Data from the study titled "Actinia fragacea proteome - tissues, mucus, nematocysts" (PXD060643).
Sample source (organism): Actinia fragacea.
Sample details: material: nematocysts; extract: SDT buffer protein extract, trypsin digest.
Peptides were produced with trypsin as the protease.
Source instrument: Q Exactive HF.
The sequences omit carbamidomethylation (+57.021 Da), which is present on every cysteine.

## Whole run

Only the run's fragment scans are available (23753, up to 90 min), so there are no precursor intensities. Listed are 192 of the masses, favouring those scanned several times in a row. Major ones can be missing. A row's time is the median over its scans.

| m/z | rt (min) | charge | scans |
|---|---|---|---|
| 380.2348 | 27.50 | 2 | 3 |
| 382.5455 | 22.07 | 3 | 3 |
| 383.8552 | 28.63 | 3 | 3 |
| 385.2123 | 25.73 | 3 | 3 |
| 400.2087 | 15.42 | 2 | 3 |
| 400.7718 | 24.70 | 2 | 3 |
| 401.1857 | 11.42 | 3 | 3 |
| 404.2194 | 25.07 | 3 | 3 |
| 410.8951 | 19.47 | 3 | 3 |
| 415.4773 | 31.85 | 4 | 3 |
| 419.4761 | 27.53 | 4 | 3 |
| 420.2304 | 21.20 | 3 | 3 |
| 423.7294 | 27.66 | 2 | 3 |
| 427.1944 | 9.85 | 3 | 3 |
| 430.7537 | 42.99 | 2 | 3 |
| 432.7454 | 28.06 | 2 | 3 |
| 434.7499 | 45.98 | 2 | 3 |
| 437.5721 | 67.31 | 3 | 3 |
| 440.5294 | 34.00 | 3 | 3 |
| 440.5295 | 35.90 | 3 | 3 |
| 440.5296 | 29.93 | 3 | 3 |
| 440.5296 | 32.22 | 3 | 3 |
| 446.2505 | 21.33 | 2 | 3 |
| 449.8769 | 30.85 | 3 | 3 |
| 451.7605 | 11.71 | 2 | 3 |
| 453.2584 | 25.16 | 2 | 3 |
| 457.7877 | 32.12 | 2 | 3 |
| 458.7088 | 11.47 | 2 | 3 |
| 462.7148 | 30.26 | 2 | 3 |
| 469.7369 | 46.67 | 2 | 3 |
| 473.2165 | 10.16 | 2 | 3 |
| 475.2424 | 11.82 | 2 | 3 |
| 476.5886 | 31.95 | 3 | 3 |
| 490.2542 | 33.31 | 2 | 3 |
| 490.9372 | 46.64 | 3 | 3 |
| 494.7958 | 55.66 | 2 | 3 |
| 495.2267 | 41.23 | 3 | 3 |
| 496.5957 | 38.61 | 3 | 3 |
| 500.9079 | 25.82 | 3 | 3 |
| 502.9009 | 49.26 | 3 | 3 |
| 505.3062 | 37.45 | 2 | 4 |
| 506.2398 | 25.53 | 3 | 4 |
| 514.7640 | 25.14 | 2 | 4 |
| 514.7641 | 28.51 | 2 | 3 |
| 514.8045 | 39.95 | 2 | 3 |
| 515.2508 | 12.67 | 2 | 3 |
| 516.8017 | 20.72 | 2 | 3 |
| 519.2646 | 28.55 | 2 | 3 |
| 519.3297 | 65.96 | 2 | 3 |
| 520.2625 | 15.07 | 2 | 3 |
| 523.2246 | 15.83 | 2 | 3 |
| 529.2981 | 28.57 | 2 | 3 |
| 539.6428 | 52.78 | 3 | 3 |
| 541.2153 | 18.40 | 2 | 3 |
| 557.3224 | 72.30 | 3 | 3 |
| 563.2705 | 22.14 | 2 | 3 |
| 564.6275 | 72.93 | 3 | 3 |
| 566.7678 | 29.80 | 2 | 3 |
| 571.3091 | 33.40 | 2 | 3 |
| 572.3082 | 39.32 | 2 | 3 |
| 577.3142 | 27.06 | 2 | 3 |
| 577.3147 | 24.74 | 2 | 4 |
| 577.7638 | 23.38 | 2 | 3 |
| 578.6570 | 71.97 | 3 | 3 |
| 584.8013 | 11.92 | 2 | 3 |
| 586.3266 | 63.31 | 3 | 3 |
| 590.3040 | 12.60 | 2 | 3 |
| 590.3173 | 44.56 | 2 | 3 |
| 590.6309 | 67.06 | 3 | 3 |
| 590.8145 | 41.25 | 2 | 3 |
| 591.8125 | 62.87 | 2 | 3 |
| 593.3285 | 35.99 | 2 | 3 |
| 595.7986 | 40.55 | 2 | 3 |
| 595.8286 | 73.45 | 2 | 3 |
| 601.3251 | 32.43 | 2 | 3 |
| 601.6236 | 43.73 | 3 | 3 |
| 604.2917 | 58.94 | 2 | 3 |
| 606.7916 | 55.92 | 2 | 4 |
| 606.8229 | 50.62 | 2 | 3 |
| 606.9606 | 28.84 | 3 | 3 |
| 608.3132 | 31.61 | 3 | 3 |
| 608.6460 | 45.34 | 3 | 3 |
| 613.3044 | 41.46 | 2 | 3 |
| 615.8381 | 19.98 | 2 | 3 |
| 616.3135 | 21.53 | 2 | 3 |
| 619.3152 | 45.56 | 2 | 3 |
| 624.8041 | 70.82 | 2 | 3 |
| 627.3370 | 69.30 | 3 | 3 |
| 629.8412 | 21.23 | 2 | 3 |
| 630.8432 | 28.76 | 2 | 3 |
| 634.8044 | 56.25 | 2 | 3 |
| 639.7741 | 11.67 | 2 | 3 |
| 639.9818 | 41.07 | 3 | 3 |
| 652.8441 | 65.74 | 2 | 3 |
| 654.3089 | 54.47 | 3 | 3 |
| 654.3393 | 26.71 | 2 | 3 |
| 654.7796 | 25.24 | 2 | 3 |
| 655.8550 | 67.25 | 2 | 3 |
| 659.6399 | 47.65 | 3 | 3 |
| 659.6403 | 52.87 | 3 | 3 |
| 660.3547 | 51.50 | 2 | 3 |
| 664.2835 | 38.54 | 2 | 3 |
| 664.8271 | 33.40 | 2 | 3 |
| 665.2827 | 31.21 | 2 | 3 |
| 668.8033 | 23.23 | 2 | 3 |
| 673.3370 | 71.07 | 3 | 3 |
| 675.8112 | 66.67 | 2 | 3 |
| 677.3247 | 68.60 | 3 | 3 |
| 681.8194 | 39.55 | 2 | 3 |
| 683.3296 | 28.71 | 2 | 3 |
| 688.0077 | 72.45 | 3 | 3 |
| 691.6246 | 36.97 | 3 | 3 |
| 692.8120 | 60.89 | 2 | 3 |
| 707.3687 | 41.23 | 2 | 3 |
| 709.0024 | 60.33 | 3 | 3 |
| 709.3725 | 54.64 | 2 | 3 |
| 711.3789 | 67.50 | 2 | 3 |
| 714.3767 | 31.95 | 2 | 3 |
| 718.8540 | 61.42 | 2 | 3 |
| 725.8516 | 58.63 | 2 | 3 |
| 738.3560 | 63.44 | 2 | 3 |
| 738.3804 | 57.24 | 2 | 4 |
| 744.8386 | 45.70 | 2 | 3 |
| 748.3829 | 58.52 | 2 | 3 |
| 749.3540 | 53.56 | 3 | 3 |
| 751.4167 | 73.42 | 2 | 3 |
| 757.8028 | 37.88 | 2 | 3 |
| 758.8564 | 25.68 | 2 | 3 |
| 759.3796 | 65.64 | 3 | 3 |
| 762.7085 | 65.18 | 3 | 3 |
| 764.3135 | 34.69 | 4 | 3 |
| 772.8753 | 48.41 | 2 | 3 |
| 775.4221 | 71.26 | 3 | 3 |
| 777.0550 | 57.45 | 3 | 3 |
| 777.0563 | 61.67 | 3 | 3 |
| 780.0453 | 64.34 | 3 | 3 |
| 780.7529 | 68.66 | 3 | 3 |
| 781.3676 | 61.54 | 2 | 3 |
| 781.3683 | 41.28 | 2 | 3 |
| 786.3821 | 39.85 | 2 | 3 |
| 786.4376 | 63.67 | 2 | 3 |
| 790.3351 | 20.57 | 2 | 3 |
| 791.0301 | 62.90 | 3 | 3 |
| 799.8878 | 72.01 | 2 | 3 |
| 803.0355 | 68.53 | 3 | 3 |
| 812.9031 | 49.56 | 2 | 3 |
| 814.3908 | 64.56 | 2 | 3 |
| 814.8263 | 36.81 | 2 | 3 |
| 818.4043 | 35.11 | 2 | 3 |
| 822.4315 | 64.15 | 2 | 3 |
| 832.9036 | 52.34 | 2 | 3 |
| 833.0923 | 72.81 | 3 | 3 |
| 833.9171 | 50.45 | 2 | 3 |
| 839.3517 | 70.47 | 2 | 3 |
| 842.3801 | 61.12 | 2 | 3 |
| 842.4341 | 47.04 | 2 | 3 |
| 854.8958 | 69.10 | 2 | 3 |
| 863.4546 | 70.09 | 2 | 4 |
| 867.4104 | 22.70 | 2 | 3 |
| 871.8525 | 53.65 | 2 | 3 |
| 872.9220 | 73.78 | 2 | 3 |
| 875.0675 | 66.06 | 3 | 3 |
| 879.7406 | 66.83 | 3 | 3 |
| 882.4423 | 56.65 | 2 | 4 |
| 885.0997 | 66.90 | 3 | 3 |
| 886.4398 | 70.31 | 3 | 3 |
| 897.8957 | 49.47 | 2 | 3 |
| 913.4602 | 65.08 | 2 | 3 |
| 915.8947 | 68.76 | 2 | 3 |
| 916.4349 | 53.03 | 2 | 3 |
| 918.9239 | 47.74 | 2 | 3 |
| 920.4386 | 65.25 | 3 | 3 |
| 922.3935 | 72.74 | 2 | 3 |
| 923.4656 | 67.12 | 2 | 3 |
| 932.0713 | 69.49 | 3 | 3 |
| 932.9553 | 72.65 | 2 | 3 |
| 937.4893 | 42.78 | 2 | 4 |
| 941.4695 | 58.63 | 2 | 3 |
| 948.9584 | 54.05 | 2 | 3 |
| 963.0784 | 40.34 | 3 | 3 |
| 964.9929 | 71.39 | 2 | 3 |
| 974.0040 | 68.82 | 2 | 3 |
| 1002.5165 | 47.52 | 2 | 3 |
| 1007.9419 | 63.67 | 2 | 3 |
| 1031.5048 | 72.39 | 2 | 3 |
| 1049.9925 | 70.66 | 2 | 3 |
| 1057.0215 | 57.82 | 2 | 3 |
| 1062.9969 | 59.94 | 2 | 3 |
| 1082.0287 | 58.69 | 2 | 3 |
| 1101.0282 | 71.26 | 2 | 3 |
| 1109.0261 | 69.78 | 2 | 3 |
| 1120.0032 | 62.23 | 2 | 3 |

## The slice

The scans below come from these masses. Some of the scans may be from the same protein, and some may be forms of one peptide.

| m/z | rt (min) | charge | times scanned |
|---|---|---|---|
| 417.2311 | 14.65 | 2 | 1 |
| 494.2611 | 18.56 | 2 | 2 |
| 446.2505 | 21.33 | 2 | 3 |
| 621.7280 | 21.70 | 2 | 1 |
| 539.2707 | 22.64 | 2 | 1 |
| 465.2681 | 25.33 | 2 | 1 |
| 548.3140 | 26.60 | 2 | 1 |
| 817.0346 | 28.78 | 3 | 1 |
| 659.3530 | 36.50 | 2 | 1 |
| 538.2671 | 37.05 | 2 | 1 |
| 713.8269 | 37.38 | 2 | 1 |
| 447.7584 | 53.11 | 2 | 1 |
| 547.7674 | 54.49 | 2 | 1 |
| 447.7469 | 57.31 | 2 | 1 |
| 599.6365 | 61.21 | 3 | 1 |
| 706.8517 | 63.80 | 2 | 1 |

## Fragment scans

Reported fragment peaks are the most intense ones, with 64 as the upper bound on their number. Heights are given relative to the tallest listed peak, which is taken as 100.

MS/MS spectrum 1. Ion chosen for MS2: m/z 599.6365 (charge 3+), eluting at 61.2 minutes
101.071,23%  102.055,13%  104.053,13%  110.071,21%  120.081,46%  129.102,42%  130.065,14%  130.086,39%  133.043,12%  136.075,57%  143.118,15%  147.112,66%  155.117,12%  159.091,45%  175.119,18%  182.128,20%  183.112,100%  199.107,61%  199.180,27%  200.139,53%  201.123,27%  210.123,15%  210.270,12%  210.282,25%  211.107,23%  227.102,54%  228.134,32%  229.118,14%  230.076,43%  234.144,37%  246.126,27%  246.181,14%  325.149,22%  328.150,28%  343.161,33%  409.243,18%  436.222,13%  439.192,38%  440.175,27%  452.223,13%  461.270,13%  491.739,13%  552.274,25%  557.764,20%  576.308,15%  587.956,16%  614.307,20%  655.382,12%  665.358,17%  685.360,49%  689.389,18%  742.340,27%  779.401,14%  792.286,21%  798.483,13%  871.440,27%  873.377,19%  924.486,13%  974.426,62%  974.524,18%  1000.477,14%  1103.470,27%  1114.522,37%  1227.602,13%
Peptide: QVNDILNEWSHNLSK
Confidence: 99%
From: 26S proteasome non-ATPase regulatory subunit 12-like (LOC116295039, A0A6P8HTP9, Actinia tenebrosa)
Peak assignments: 101.071 a1, 102.055 imm(E), 110.071 imm(H), 129.102 y1-H2O, 130.086 y1-NH3, 147.112 y1, 159.091 imm(W), 183.112 LS-H2O internal, 200.139 a2, 201.123 LS internal, 210.123 b2-H2O, 211.107 b2-NH3, 228.134 b2, 229.118 DI internal, 230.076 ND internal, 234.144 y2, 325.149 b3-NH3, 343.161 NDI internal, 436.222 y7^2, 439.192 b4-H2O, 440.175 b4-NH3, 452.223 SHNL internal, 461.270 y4, 491.739 y8-H2O^2, 552.274 b5-H2O, 557.764 y9^2, 614.307 y10^2, 665.358 b6-H2O, 685.360 y6, 779.401 b7-H2O, 871.440 y7, 1000.477 y8, 1114.522 y9, 1227.602 y10

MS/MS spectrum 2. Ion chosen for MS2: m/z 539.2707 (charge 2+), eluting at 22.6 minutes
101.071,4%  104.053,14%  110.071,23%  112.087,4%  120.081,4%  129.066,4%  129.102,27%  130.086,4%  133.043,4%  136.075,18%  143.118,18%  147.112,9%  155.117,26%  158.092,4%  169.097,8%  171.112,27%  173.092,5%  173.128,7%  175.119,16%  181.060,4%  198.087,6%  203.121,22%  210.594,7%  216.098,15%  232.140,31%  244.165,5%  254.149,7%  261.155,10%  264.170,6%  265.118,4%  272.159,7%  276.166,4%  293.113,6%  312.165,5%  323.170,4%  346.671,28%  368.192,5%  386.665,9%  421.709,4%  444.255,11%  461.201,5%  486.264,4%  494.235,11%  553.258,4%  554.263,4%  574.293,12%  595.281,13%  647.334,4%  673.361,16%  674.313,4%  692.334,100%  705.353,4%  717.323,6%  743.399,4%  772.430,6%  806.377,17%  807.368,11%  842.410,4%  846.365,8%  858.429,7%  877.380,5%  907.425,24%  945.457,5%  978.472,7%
Peptide: VATNPTFDGR
Confidence: 99%
From: LOW QUALITY PROTEIN: atlastin-2-like (LOC116294503, A0A6P8HQY9, Actinia tenebrosa)
Peak assignments: 112.087 imm(R-NH3), 120.081 imm(F), 143.118 a2, 158.092 y1-NH3, 171.112 b2, 173.092 AT internal, 175.119 y1, 198.087 TN-H2O internal, 216.098 TN internal, 232.140 y2, 244.165 a3, 254.149 b3-H2O, 272.159 b3, 346.671 y6^2, 368.192 b4-H2O, 461.201 PTFD internal, 494.235 y4, 595.281 y5, 692.334 y6, 806.377 y7, 907.425 y8
Further peaks fit a co-eluting peptide: KLDYGQHVVSGTPGR (3+), giving 574.293 y6, 673.361 y7, 705.353 b6, 772.430 y8, 842.410 b7

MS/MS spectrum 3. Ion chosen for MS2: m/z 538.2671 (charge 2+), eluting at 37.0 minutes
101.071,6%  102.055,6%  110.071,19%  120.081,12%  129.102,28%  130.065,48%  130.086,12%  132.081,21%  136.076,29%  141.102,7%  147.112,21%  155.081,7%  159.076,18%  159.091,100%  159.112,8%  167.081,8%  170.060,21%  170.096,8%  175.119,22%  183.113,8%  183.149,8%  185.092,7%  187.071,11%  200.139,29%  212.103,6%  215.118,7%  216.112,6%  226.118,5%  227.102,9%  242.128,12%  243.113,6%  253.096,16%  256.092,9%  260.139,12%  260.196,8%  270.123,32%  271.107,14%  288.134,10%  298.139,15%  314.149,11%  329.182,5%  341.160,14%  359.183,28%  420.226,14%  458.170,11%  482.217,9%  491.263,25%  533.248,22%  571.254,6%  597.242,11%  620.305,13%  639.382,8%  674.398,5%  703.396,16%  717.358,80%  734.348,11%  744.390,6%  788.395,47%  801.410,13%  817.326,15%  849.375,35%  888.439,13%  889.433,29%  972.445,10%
Peptide: WTAPEACLK
Confidence: 99%
From: Tyrosine-protein kinase (LOC116293580, A0A6P8HKI4, Actinia tenebrosa)
Peak assignments: 102.055 imm(E), 129.102 y1-H2O, 130.086 y1-NH3, 147.112 y1, 159.091 imm(W), 227.102 PE internal, 260.139 a2, 260.196 y2, 270.123 b2-H2O, 288.134 b2, 298.139 APE internal, 341.160 b3-H2O, 359.183 y6^2, 420.226 y3, 458.170 PEAC internal, 491.263 y4, 571.254 PEACL internal, 620.305 y5, 717.358 y6, 788.395 y7

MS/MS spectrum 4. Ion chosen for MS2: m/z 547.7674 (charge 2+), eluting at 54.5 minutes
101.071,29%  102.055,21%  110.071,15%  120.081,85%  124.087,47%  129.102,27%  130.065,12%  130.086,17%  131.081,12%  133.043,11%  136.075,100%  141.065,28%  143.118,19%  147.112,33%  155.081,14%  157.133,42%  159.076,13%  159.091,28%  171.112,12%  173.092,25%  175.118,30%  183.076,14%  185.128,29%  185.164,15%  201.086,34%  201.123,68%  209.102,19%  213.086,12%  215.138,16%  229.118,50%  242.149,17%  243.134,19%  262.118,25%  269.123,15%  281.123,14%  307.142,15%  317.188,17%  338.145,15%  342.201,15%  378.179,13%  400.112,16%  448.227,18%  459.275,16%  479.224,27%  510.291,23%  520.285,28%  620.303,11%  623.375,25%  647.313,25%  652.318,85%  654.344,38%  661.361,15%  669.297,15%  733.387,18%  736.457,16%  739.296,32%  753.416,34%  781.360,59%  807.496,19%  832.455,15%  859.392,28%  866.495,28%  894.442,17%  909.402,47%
Peptide: EALEGFSWR
Confidence: 99%
From: LOW QUALITY PROTEIN: atlastin-2-like (LOC116294503, A0A6P8HQY9, Actinia tenebrosa)
Peak assignments: 102.055 a1, 120.081 imm(F), 159.091 imm(W), 173.092 a2, 175.118 y1, 183.076 b2-H2O, 201.086 b2, 448.227 y3, 652.318 y5, 781.360 y6, 894.442 y7

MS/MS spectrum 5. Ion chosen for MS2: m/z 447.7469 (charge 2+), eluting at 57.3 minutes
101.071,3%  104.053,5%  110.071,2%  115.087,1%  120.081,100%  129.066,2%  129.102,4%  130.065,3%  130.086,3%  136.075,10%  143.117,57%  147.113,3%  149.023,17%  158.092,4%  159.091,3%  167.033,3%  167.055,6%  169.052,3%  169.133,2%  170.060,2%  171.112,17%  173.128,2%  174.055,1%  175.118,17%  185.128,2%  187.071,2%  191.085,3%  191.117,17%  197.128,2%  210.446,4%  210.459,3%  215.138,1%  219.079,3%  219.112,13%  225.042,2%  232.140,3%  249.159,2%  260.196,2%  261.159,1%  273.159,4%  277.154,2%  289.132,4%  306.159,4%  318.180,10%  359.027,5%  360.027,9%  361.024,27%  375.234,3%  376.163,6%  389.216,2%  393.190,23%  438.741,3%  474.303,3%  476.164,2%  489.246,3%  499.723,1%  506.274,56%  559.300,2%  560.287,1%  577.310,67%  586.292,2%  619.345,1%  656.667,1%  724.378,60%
Peptide: GLFALSMR
Confidence: 99%
From: Tyrosine-protein kinase (LOC116293580, A0A6P8HKI4, Actinia tenebrosa)
Peak assignments: 104.053 imm(M), 120.081 imm(F), 143.117 a2, 158.092 y1-NH3, 171.112 b2, 175.118 y1, 185.128 AL internal, 191.085 SM-CO internal, 191.117 FA-CO internal, 219.079 SM internal, 219.112 FA internal, 261.159 LF internal, 289.132 y2-NH3, 306.159 y2, 318.180 b3, 376.163 y3-NH3, 389.216 b4, 393.190 y3, 438.741 p-H2O^2, 489.246 y4-NH3, 506.274 y4, 559.300 y5-H2O, 560.287 y5-NH3, 577.310 y5, 724.378 y6

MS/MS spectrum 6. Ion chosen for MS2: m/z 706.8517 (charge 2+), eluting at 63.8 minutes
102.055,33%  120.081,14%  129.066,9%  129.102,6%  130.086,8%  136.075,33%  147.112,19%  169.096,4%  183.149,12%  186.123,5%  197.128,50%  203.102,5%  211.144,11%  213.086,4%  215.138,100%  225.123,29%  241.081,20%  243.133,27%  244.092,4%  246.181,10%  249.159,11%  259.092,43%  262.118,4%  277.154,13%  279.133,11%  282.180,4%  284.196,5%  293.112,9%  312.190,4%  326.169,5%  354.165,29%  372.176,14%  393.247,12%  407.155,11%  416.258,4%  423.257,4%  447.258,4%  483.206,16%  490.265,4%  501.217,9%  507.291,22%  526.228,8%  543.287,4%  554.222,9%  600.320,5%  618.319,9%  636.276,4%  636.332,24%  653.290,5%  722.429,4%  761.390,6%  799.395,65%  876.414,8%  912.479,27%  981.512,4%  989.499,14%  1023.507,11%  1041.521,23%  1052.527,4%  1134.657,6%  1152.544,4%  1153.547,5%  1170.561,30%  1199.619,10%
Peptide: EIEEIYENFVK
Confidence: 99%
From: LOW QUALITY PROTEIN: atlastin-2-like (LOC116294503, A0A6P8HQY9, Actinia tenebrosa)
Peak assignments: 102.055 a1, 120.081 imm(F), 129.102 y1-H2O, 130.086 y1-NH3, 136.075 imm(Y), 147.112 y1, 215.138 a2, 225.123 b2-H2O, 241.081 EE-H2O internal, 243.133 b2, 244.092 EN internal, 246.181 y2, 249.159 IY-CO internal, 259.092 EE internal, 262.118 NF internal, 277.154 IY internal, 293.112 YE internal, 354.165 b3-H2O, 372.176 b3, 393.247 y3, 407.155 YEN internal, 483.206 b4-H2O, 490.265 y4-NH3, 501.217 b4, 507.291 y4, 554.222 YENF internal, 618.319 y5-H2O, 636.332 y5, 799.395 y6, 912.479 y7, 1023.507 y8-H2O, 1041.521 y8, 1152.544 y9-H2O, 1153.547 y9-NH3, 1170.561 y9

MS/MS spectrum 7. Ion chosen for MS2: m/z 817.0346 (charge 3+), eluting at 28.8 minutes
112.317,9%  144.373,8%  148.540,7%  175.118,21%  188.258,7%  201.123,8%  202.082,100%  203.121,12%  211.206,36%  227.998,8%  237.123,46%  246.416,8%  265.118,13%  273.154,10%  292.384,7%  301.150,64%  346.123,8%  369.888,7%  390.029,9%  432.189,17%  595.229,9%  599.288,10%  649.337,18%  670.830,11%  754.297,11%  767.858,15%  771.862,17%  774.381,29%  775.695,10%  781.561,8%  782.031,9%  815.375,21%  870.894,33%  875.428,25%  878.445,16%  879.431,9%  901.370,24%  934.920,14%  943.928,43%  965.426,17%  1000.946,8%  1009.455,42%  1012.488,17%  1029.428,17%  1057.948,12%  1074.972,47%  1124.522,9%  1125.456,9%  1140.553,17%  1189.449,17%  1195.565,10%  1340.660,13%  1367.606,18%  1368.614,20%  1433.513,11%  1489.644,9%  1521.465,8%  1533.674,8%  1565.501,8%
Peptide: SNVMMEQSSDSLQHTSAQNQAR
Confidence: 99%
From: peptidylprolyl isomerase (LOC116308236, A0A6P8J4C0, Actinia tenebrosa)
Peak assignments: 175.118 y1, 201.123 SL internal, 202.082 b2, 273.154 a3, 301.150 b3, 432.189 b4, 599.288 y5-NH3, 670.830 y12^2, 771.862 y14^2, 774.381 y7, 815.375 y15^2, 870.894 y16-NH3^2, 875.428 y8, 934.920 y17-H2O^2, 943.928 y17^2, 1000.946 y18-NH3^2, 1009.455 y18^2, 1012.488 y9, 1029.428 b19-H2O^2, 1074.972 y19^2, 1140.553 y10, 1340.660 y12

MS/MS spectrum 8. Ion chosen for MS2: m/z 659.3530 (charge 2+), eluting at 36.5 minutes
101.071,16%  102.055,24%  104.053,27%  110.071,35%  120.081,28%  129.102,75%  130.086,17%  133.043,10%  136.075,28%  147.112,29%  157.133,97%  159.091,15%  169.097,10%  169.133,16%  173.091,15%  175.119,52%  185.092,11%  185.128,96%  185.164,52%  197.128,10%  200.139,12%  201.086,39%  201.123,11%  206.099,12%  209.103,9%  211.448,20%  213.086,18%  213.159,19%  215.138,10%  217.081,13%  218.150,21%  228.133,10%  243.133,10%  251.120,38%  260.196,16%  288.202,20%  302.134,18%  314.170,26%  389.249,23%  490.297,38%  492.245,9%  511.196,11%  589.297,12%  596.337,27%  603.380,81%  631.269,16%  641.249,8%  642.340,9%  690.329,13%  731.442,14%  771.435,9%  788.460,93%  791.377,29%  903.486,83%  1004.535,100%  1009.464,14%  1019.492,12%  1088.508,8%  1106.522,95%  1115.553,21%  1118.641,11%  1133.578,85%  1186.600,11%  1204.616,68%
Peptide: no reliable match

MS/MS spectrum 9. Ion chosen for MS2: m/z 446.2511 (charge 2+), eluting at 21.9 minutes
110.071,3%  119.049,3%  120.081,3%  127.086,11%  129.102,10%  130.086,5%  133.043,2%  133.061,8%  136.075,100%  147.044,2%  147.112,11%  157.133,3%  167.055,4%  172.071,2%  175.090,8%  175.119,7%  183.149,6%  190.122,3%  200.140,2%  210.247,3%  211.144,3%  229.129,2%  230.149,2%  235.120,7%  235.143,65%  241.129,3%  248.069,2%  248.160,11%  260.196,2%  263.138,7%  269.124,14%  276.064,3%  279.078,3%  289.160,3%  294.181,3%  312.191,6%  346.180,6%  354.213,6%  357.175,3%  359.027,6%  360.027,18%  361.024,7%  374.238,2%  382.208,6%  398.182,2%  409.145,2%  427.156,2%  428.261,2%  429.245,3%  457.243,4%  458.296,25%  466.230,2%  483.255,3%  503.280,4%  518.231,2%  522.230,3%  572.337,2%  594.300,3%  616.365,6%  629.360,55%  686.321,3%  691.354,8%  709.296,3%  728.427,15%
Peptide: YVGNPITK
Confidence: 99%
From: Lipoxygenase homology domain-containing protein 1-like (LOC116288379, A0A6P8HEM2, Actinia tenebrosa)
Peak assignments: 129.102 y1-H2O, 130.086 y1-NH3, 136.075 imm(Y), 147.112 y1, 172.071 GN internal, 183.149 PI-CO internal, 211.144 PI internal, 230.149 y2-H2O, 235.143 a2, 248.160 y2, 263.138 b2, 269.124 GNP internal, 294.181 PIT-H2O internal, 312.191 PIT internal, 382.208 GNPI internal, 458.296 y4, 572.337 y5, 629.360 y6, 728.427 y7

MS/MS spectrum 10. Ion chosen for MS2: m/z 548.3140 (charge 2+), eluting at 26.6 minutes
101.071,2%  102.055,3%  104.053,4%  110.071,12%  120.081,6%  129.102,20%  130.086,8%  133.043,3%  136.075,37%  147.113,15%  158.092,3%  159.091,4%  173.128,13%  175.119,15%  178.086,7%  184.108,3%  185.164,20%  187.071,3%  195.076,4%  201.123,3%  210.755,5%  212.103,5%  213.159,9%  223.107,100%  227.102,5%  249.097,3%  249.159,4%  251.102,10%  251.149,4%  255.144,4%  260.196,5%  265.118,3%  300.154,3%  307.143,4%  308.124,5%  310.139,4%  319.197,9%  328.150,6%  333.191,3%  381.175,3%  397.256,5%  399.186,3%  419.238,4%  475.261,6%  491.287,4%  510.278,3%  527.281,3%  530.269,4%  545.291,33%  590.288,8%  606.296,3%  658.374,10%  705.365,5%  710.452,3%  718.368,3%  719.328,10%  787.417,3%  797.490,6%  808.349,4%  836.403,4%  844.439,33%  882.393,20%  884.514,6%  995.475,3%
Peptide: NPSSSLIHIK
Confidence: 90%
From: Uncharacterized protein LOC116298352 (LOC116298352, A0A6P8ICD9, Actinia tenebrosa)
Peak assignments: 110.071 imm(H), 129.102 y1-H2O, 130.086 y1-NH3, 147.113 y1, 184.108 a2, 195.076 b2-NH3, 212.103 b2, 260.196 y2, 397.256 y3, 475.261 b9^2, 491.287 y9^2, 710.452 y6, 797.490 y7, 884.514 y8

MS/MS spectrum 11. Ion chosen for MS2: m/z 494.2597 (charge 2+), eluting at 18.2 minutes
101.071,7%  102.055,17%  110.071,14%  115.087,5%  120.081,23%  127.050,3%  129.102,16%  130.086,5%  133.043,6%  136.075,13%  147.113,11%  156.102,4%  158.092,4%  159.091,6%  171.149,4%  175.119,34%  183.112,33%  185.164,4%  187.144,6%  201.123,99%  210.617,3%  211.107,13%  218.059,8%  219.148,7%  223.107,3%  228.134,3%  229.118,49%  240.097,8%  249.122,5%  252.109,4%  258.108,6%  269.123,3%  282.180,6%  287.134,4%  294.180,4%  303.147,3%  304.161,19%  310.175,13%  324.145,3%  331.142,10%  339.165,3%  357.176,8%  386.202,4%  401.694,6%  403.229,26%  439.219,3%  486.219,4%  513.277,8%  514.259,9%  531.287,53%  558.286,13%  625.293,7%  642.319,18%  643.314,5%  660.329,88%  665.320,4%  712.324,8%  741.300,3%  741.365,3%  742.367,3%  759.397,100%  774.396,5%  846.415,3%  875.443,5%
Peptide: EVVEQVER
Confidence: 99%
From: Tyrosine-protein kinase (LOC116293580, A0A6P8HKI4, Actinia tenebrosa)
Peak assignments: 101.071 imm(Q), 102.055 a1, 158.092 y1-NH3, 175.119 y1, 201.123 a2, 211.107 b2-H2O, 228.134 QV internal, 229.118 b2, 240.097 EQ-H2O internal, 258.108 EQ internal, 287.134 y2-NH3, 304.161 y2, 310.175 b3-H2O, 339.165 VEQ-H2O internal, 357.176 VEQ internal, 386.202 y3-NH3, 403.229 y3, 439.219 b4-H2O, 486.219 EQVE internal, 513.277 y4-H2O, 514.259 y4-NH3, 531.287 y4, 642.319 y5-H2O, 660.329 y5, 742.367 y6-NH3, 759.397 y6

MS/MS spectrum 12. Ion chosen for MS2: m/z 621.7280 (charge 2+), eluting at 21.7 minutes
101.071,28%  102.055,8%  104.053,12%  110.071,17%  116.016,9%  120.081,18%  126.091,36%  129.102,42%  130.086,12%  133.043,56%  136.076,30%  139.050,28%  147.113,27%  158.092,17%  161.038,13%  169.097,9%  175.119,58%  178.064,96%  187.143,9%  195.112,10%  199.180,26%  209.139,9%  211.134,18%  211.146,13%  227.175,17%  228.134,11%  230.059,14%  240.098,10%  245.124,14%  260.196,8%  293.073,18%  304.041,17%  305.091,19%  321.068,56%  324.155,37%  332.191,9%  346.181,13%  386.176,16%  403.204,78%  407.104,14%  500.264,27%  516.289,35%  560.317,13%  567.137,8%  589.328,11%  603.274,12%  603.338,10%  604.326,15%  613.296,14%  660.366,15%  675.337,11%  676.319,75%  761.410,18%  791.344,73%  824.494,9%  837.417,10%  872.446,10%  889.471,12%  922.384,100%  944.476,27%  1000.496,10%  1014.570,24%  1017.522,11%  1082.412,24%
Peptide: CCMDCIGGNR
Confidence: 99%
From: Uncharacterized protein LOC116300948 (LOC116300948, A0A6P8IGC6, Actinia tenebrosa)
Peak assignments: 104.053 imm(M), 133.043 a1, 158.092 y1-NH3, 175.119 y1, 228.134 IGG internal, 293.073 a2, 321.068 b2, 346.181 y3, 386.176 y4-NH3, 403.204 y4, 407.104 CMD internal, 516.289 y5, 567.137 b4, 676.319 y6, 791.344 y7, 922.384 y8, 1082.412 y9

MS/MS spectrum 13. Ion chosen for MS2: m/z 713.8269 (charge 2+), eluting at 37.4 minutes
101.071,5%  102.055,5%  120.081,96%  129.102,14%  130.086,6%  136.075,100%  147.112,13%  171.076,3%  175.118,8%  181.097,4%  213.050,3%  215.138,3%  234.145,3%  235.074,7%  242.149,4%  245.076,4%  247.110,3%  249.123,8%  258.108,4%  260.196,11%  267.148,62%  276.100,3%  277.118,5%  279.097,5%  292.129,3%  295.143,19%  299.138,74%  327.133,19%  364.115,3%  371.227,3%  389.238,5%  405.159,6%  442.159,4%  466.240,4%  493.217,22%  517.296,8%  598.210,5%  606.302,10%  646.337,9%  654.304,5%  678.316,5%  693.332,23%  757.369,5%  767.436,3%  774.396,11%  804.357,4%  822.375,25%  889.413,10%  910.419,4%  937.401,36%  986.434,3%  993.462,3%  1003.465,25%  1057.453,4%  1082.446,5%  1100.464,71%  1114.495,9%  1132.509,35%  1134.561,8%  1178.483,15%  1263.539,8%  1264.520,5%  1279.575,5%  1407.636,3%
Peptide: FFENDQEQELK
Confidence: 99%
From: 26S proteasome non-ATPase regulatory subunit 12-like (LOC116295039, A0A6P8HTP9, Actinia tenebrosa)
Peak assignments: 101.071 imm(Q), 102.055 imm(E), 120.081 imm(F), 129.102 y1-H2O, 130.086 y1-NH3, 147.112 y1, 260.196 y2, 267.148 a2, 295.143 b2, 371.227 y3-H2O, 389.238 y3, 517.296 y4, 646.337 y5, 757.369 y6-NH3, 774.396 y6, 986.434 y8-NH3, 1003.465 y8, 1114.495 y9-H2O, 1132.509 y9, 1279.575 y10
Further peaks fit a co-eluting peptide: YYYDESIGTCR (2+), giving 175.118 y1, 327.133 b2, 493.217 y4, 606.302 y5, 693.332 y6, 822.375 y7, 937.401 y8, 1100.464 y9

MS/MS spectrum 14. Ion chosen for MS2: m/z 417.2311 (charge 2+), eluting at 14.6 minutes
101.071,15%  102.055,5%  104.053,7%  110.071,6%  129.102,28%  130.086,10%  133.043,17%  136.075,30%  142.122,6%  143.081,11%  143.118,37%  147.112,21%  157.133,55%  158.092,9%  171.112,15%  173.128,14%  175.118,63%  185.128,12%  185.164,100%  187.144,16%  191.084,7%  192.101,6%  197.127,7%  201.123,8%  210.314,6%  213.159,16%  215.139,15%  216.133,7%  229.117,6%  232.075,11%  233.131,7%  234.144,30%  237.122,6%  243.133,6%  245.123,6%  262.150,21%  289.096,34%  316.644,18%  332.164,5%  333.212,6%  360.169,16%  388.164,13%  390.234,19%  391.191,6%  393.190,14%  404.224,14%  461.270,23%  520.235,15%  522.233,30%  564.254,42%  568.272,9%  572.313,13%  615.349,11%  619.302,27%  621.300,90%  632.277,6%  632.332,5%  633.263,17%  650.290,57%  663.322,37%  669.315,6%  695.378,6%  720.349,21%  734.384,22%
Peptide: VICAGVSK
Confidence: 99%
From: Uncharacterized protein LOC116298352 (LOC116298352, A0A6P8ICD9, Actinia tenebrosa)
Peak assignments: 129.102 y1-H2O, 130.086 y1-NH3, 133.043 imm(C(cam)), 147.112 y1, 185.164 a2, 213.159 b2, 216.133 y2-H2O, 234.144 y2, 289.096 CAG internal, 333.212 y3, 388.164 CAGV internal, 390.234 y4, 461.270 y5, 621.300 y6, 734.384 y7

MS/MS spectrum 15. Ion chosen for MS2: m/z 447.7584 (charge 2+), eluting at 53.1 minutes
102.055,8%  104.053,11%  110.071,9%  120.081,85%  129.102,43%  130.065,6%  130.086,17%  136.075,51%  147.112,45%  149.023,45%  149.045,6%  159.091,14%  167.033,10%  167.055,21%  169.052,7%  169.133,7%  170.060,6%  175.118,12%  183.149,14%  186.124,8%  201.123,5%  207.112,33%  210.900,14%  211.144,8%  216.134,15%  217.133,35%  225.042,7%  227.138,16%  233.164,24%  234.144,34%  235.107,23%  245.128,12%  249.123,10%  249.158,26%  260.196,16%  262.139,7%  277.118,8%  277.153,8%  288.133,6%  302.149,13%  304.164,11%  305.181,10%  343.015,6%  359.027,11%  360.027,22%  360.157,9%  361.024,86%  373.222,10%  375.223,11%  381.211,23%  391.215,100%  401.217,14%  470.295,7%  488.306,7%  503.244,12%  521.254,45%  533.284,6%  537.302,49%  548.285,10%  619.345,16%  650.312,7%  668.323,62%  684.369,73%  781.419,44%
Peptide: IPFGVFSK
Confidence: 99%
From: Leucine-rich repeat protein soc-2 homolog (LOC116301832, A0A6P8IJ61, Actinia tenebrosa)
Peak assignments: 120.081 imm(F), 129.102 y1-H2O, 130.086 y1-NH3, 147.112 y1, 183.149 a2, 211.144 b2, 216.134 y2-H2O, 234.144 y2, 302.149 PFG internal, 304.164 FGV internal, 381.211 y3, 391.215 y7^2, 401.217 PFGV internal, 537.302 y5, 548.285 PFGVF internal, 684.369 y6, 781.419 y7

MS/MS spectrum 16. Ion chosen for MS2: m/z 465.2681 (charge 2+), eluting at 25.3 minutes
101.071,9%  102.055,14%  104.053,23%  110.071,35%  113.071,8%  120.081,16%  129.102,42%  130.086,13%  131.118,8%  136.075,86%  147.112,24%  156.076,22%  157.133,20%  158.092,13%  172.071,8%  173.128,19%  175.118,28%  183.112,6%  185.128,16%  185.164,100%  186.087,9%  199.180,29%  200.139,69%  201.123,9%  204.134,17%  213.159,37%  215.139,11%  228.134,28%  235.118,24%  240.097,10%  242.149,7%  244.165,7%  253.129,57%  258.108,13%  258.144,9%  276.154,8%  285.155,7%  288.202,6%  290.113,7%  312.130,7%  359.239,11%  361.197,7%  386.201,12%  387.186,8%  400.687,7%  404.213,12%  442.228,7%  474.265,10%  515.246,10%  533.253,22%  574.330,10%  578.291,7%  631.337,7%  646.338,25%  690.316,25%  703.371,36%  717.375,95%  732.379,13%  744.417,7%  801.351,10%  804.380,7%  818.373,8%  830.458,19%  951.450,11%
Peptide: VLALEQEK
Confidence: 99%
From: peptidylprolyl isomerase (LOC116308236, A0A6P8J4C0, Actinia tenebrosa)
Peak assignments: 101.071 imm(Q), 102.055 imm(E), 129.102 y1-H2O, 130.086 y1-NH3, 147.112 y1, 185.164 a2, 213.159 b2, 258.144 y2-H2O, 276.154 y2, 386.201 y3-H2O, 387.186 y3-NH3, 404.213 y3, 442.228 ALEQ internal, 515.246 y4-H2O, 533.253 y4, 646.338 y5, 717.375 y6, 830.458 y7

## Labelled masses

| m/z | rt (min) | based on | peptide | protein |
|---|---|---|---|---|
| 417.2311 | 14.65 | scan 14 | VICAGVSK | Uncharacterized protein LOC116298352 (A0A6P8ICD9) |
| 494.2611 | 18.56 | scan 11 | EVVEQVER | Tyrosine-protein kinase (A0A6P8HKI4) |
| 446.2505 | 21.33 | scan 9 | YVGNPITK | Lipoxygenase homology domain-containing protein 1-like (A0A6P8HEM2) |
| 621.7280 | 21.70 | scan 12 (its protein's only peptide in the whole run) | CCMDCIGGNR | Uncharacterized protein LOC116300948 (A0A6P8IGC6) (rests on one peptide) |
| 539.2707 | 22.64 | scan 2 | VATNPTFDGR | LOW QUALITY PROTEIN: atlastin-2-like (A0A6P8HQY9) |
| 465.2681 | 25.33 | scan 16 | VLALEQEK | peptidylprolyl isomerase (A0A6P8J4C0) |
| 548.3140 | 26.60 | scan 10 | NPSSSLIHIK | Uncharacterized protein LOC116298352 (A0A6P8ICD9) |
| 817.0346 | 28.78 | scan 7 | SNVMMEQSSDSLQHTSAQNQAR | peptidylprolyl isomerase (A0A6P8J4C0) |
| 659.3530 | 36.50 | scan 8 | no label | - |
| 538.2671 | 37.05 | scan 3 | WTAPEACLK | Tyrosine-protein kinase (A0A6P8HKI4) |
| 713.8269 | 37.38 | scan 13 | FFENDQEQELK | 26S proteasome non-ATPase regulatory subunit 12-like (A0A6P8HTP9) |
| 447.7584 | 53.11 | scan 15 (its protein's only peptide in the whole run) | IPFGVFSK | Leucine-rich repeat protein soc-2 homolog (A0A6P8IJ61) (rests on one peptide) |
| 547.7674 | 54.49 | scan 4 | EALEGFSWR | LOW QUALITY PROTEIN: atlastin-2-like (A0A6P8HQY9) |
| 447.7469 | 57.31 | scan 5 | GLFALSMR | Tyrosine-protein kinase (A0A6P8HKI4) |
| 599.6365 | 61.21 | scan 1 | QVNDILNEWSHNLSK | 26S proteasome non-ATPase regulatory subunit 12-like (A0A6P8HTP9) |
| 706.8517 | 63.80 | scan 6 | EIEEIYENFVK | LOW QUALITY PROTEIN: atlastin-2-like (A0A6P8HQY9) |

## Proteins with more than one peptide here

- Scans 1 and 13: 2 peptides of 26S proteasome non-ATPase regulatory subunit 12-like (LOC116295039, A0A6P8HTP9, Actinia tenebrosa). These scans cover residues 221-231 and 425-439 of its 463 residues.
- Scans 2, 4 and 6: 3 peptides of LOW QUALITY PROTEIN: atlastin-2-like (LOC116294503, A0A6P8HQY9, Actinia tenebrosa). These scans cover residues 101-109, 276-285 and 424-434 of its 548 residues.
- Scans 3, 5 and 11: 3 peptides of Tyrosine-protein kinase (LOC116293580, A0A6P8HKI4, Actinia tenebrosa). These scans cover residues 156-163, 402-410 and 444-451 of its 507 residues.
- Scans 7 and 16: 2 peptides of peptidylprolyl isomerase (LOC116308236, A0A6P8J4C0, Actinia tenebrosa). These scans cover residues 627-656 of its 1296 residues.
- Scans 10 and 14: 2 peptides of Uncharacterized protein LOC116298352 (LOC116298352, A0A6P8ICD9, Actinia tenebrosa). These scans cover residues 3-10 and 138-147 of its 233 residues.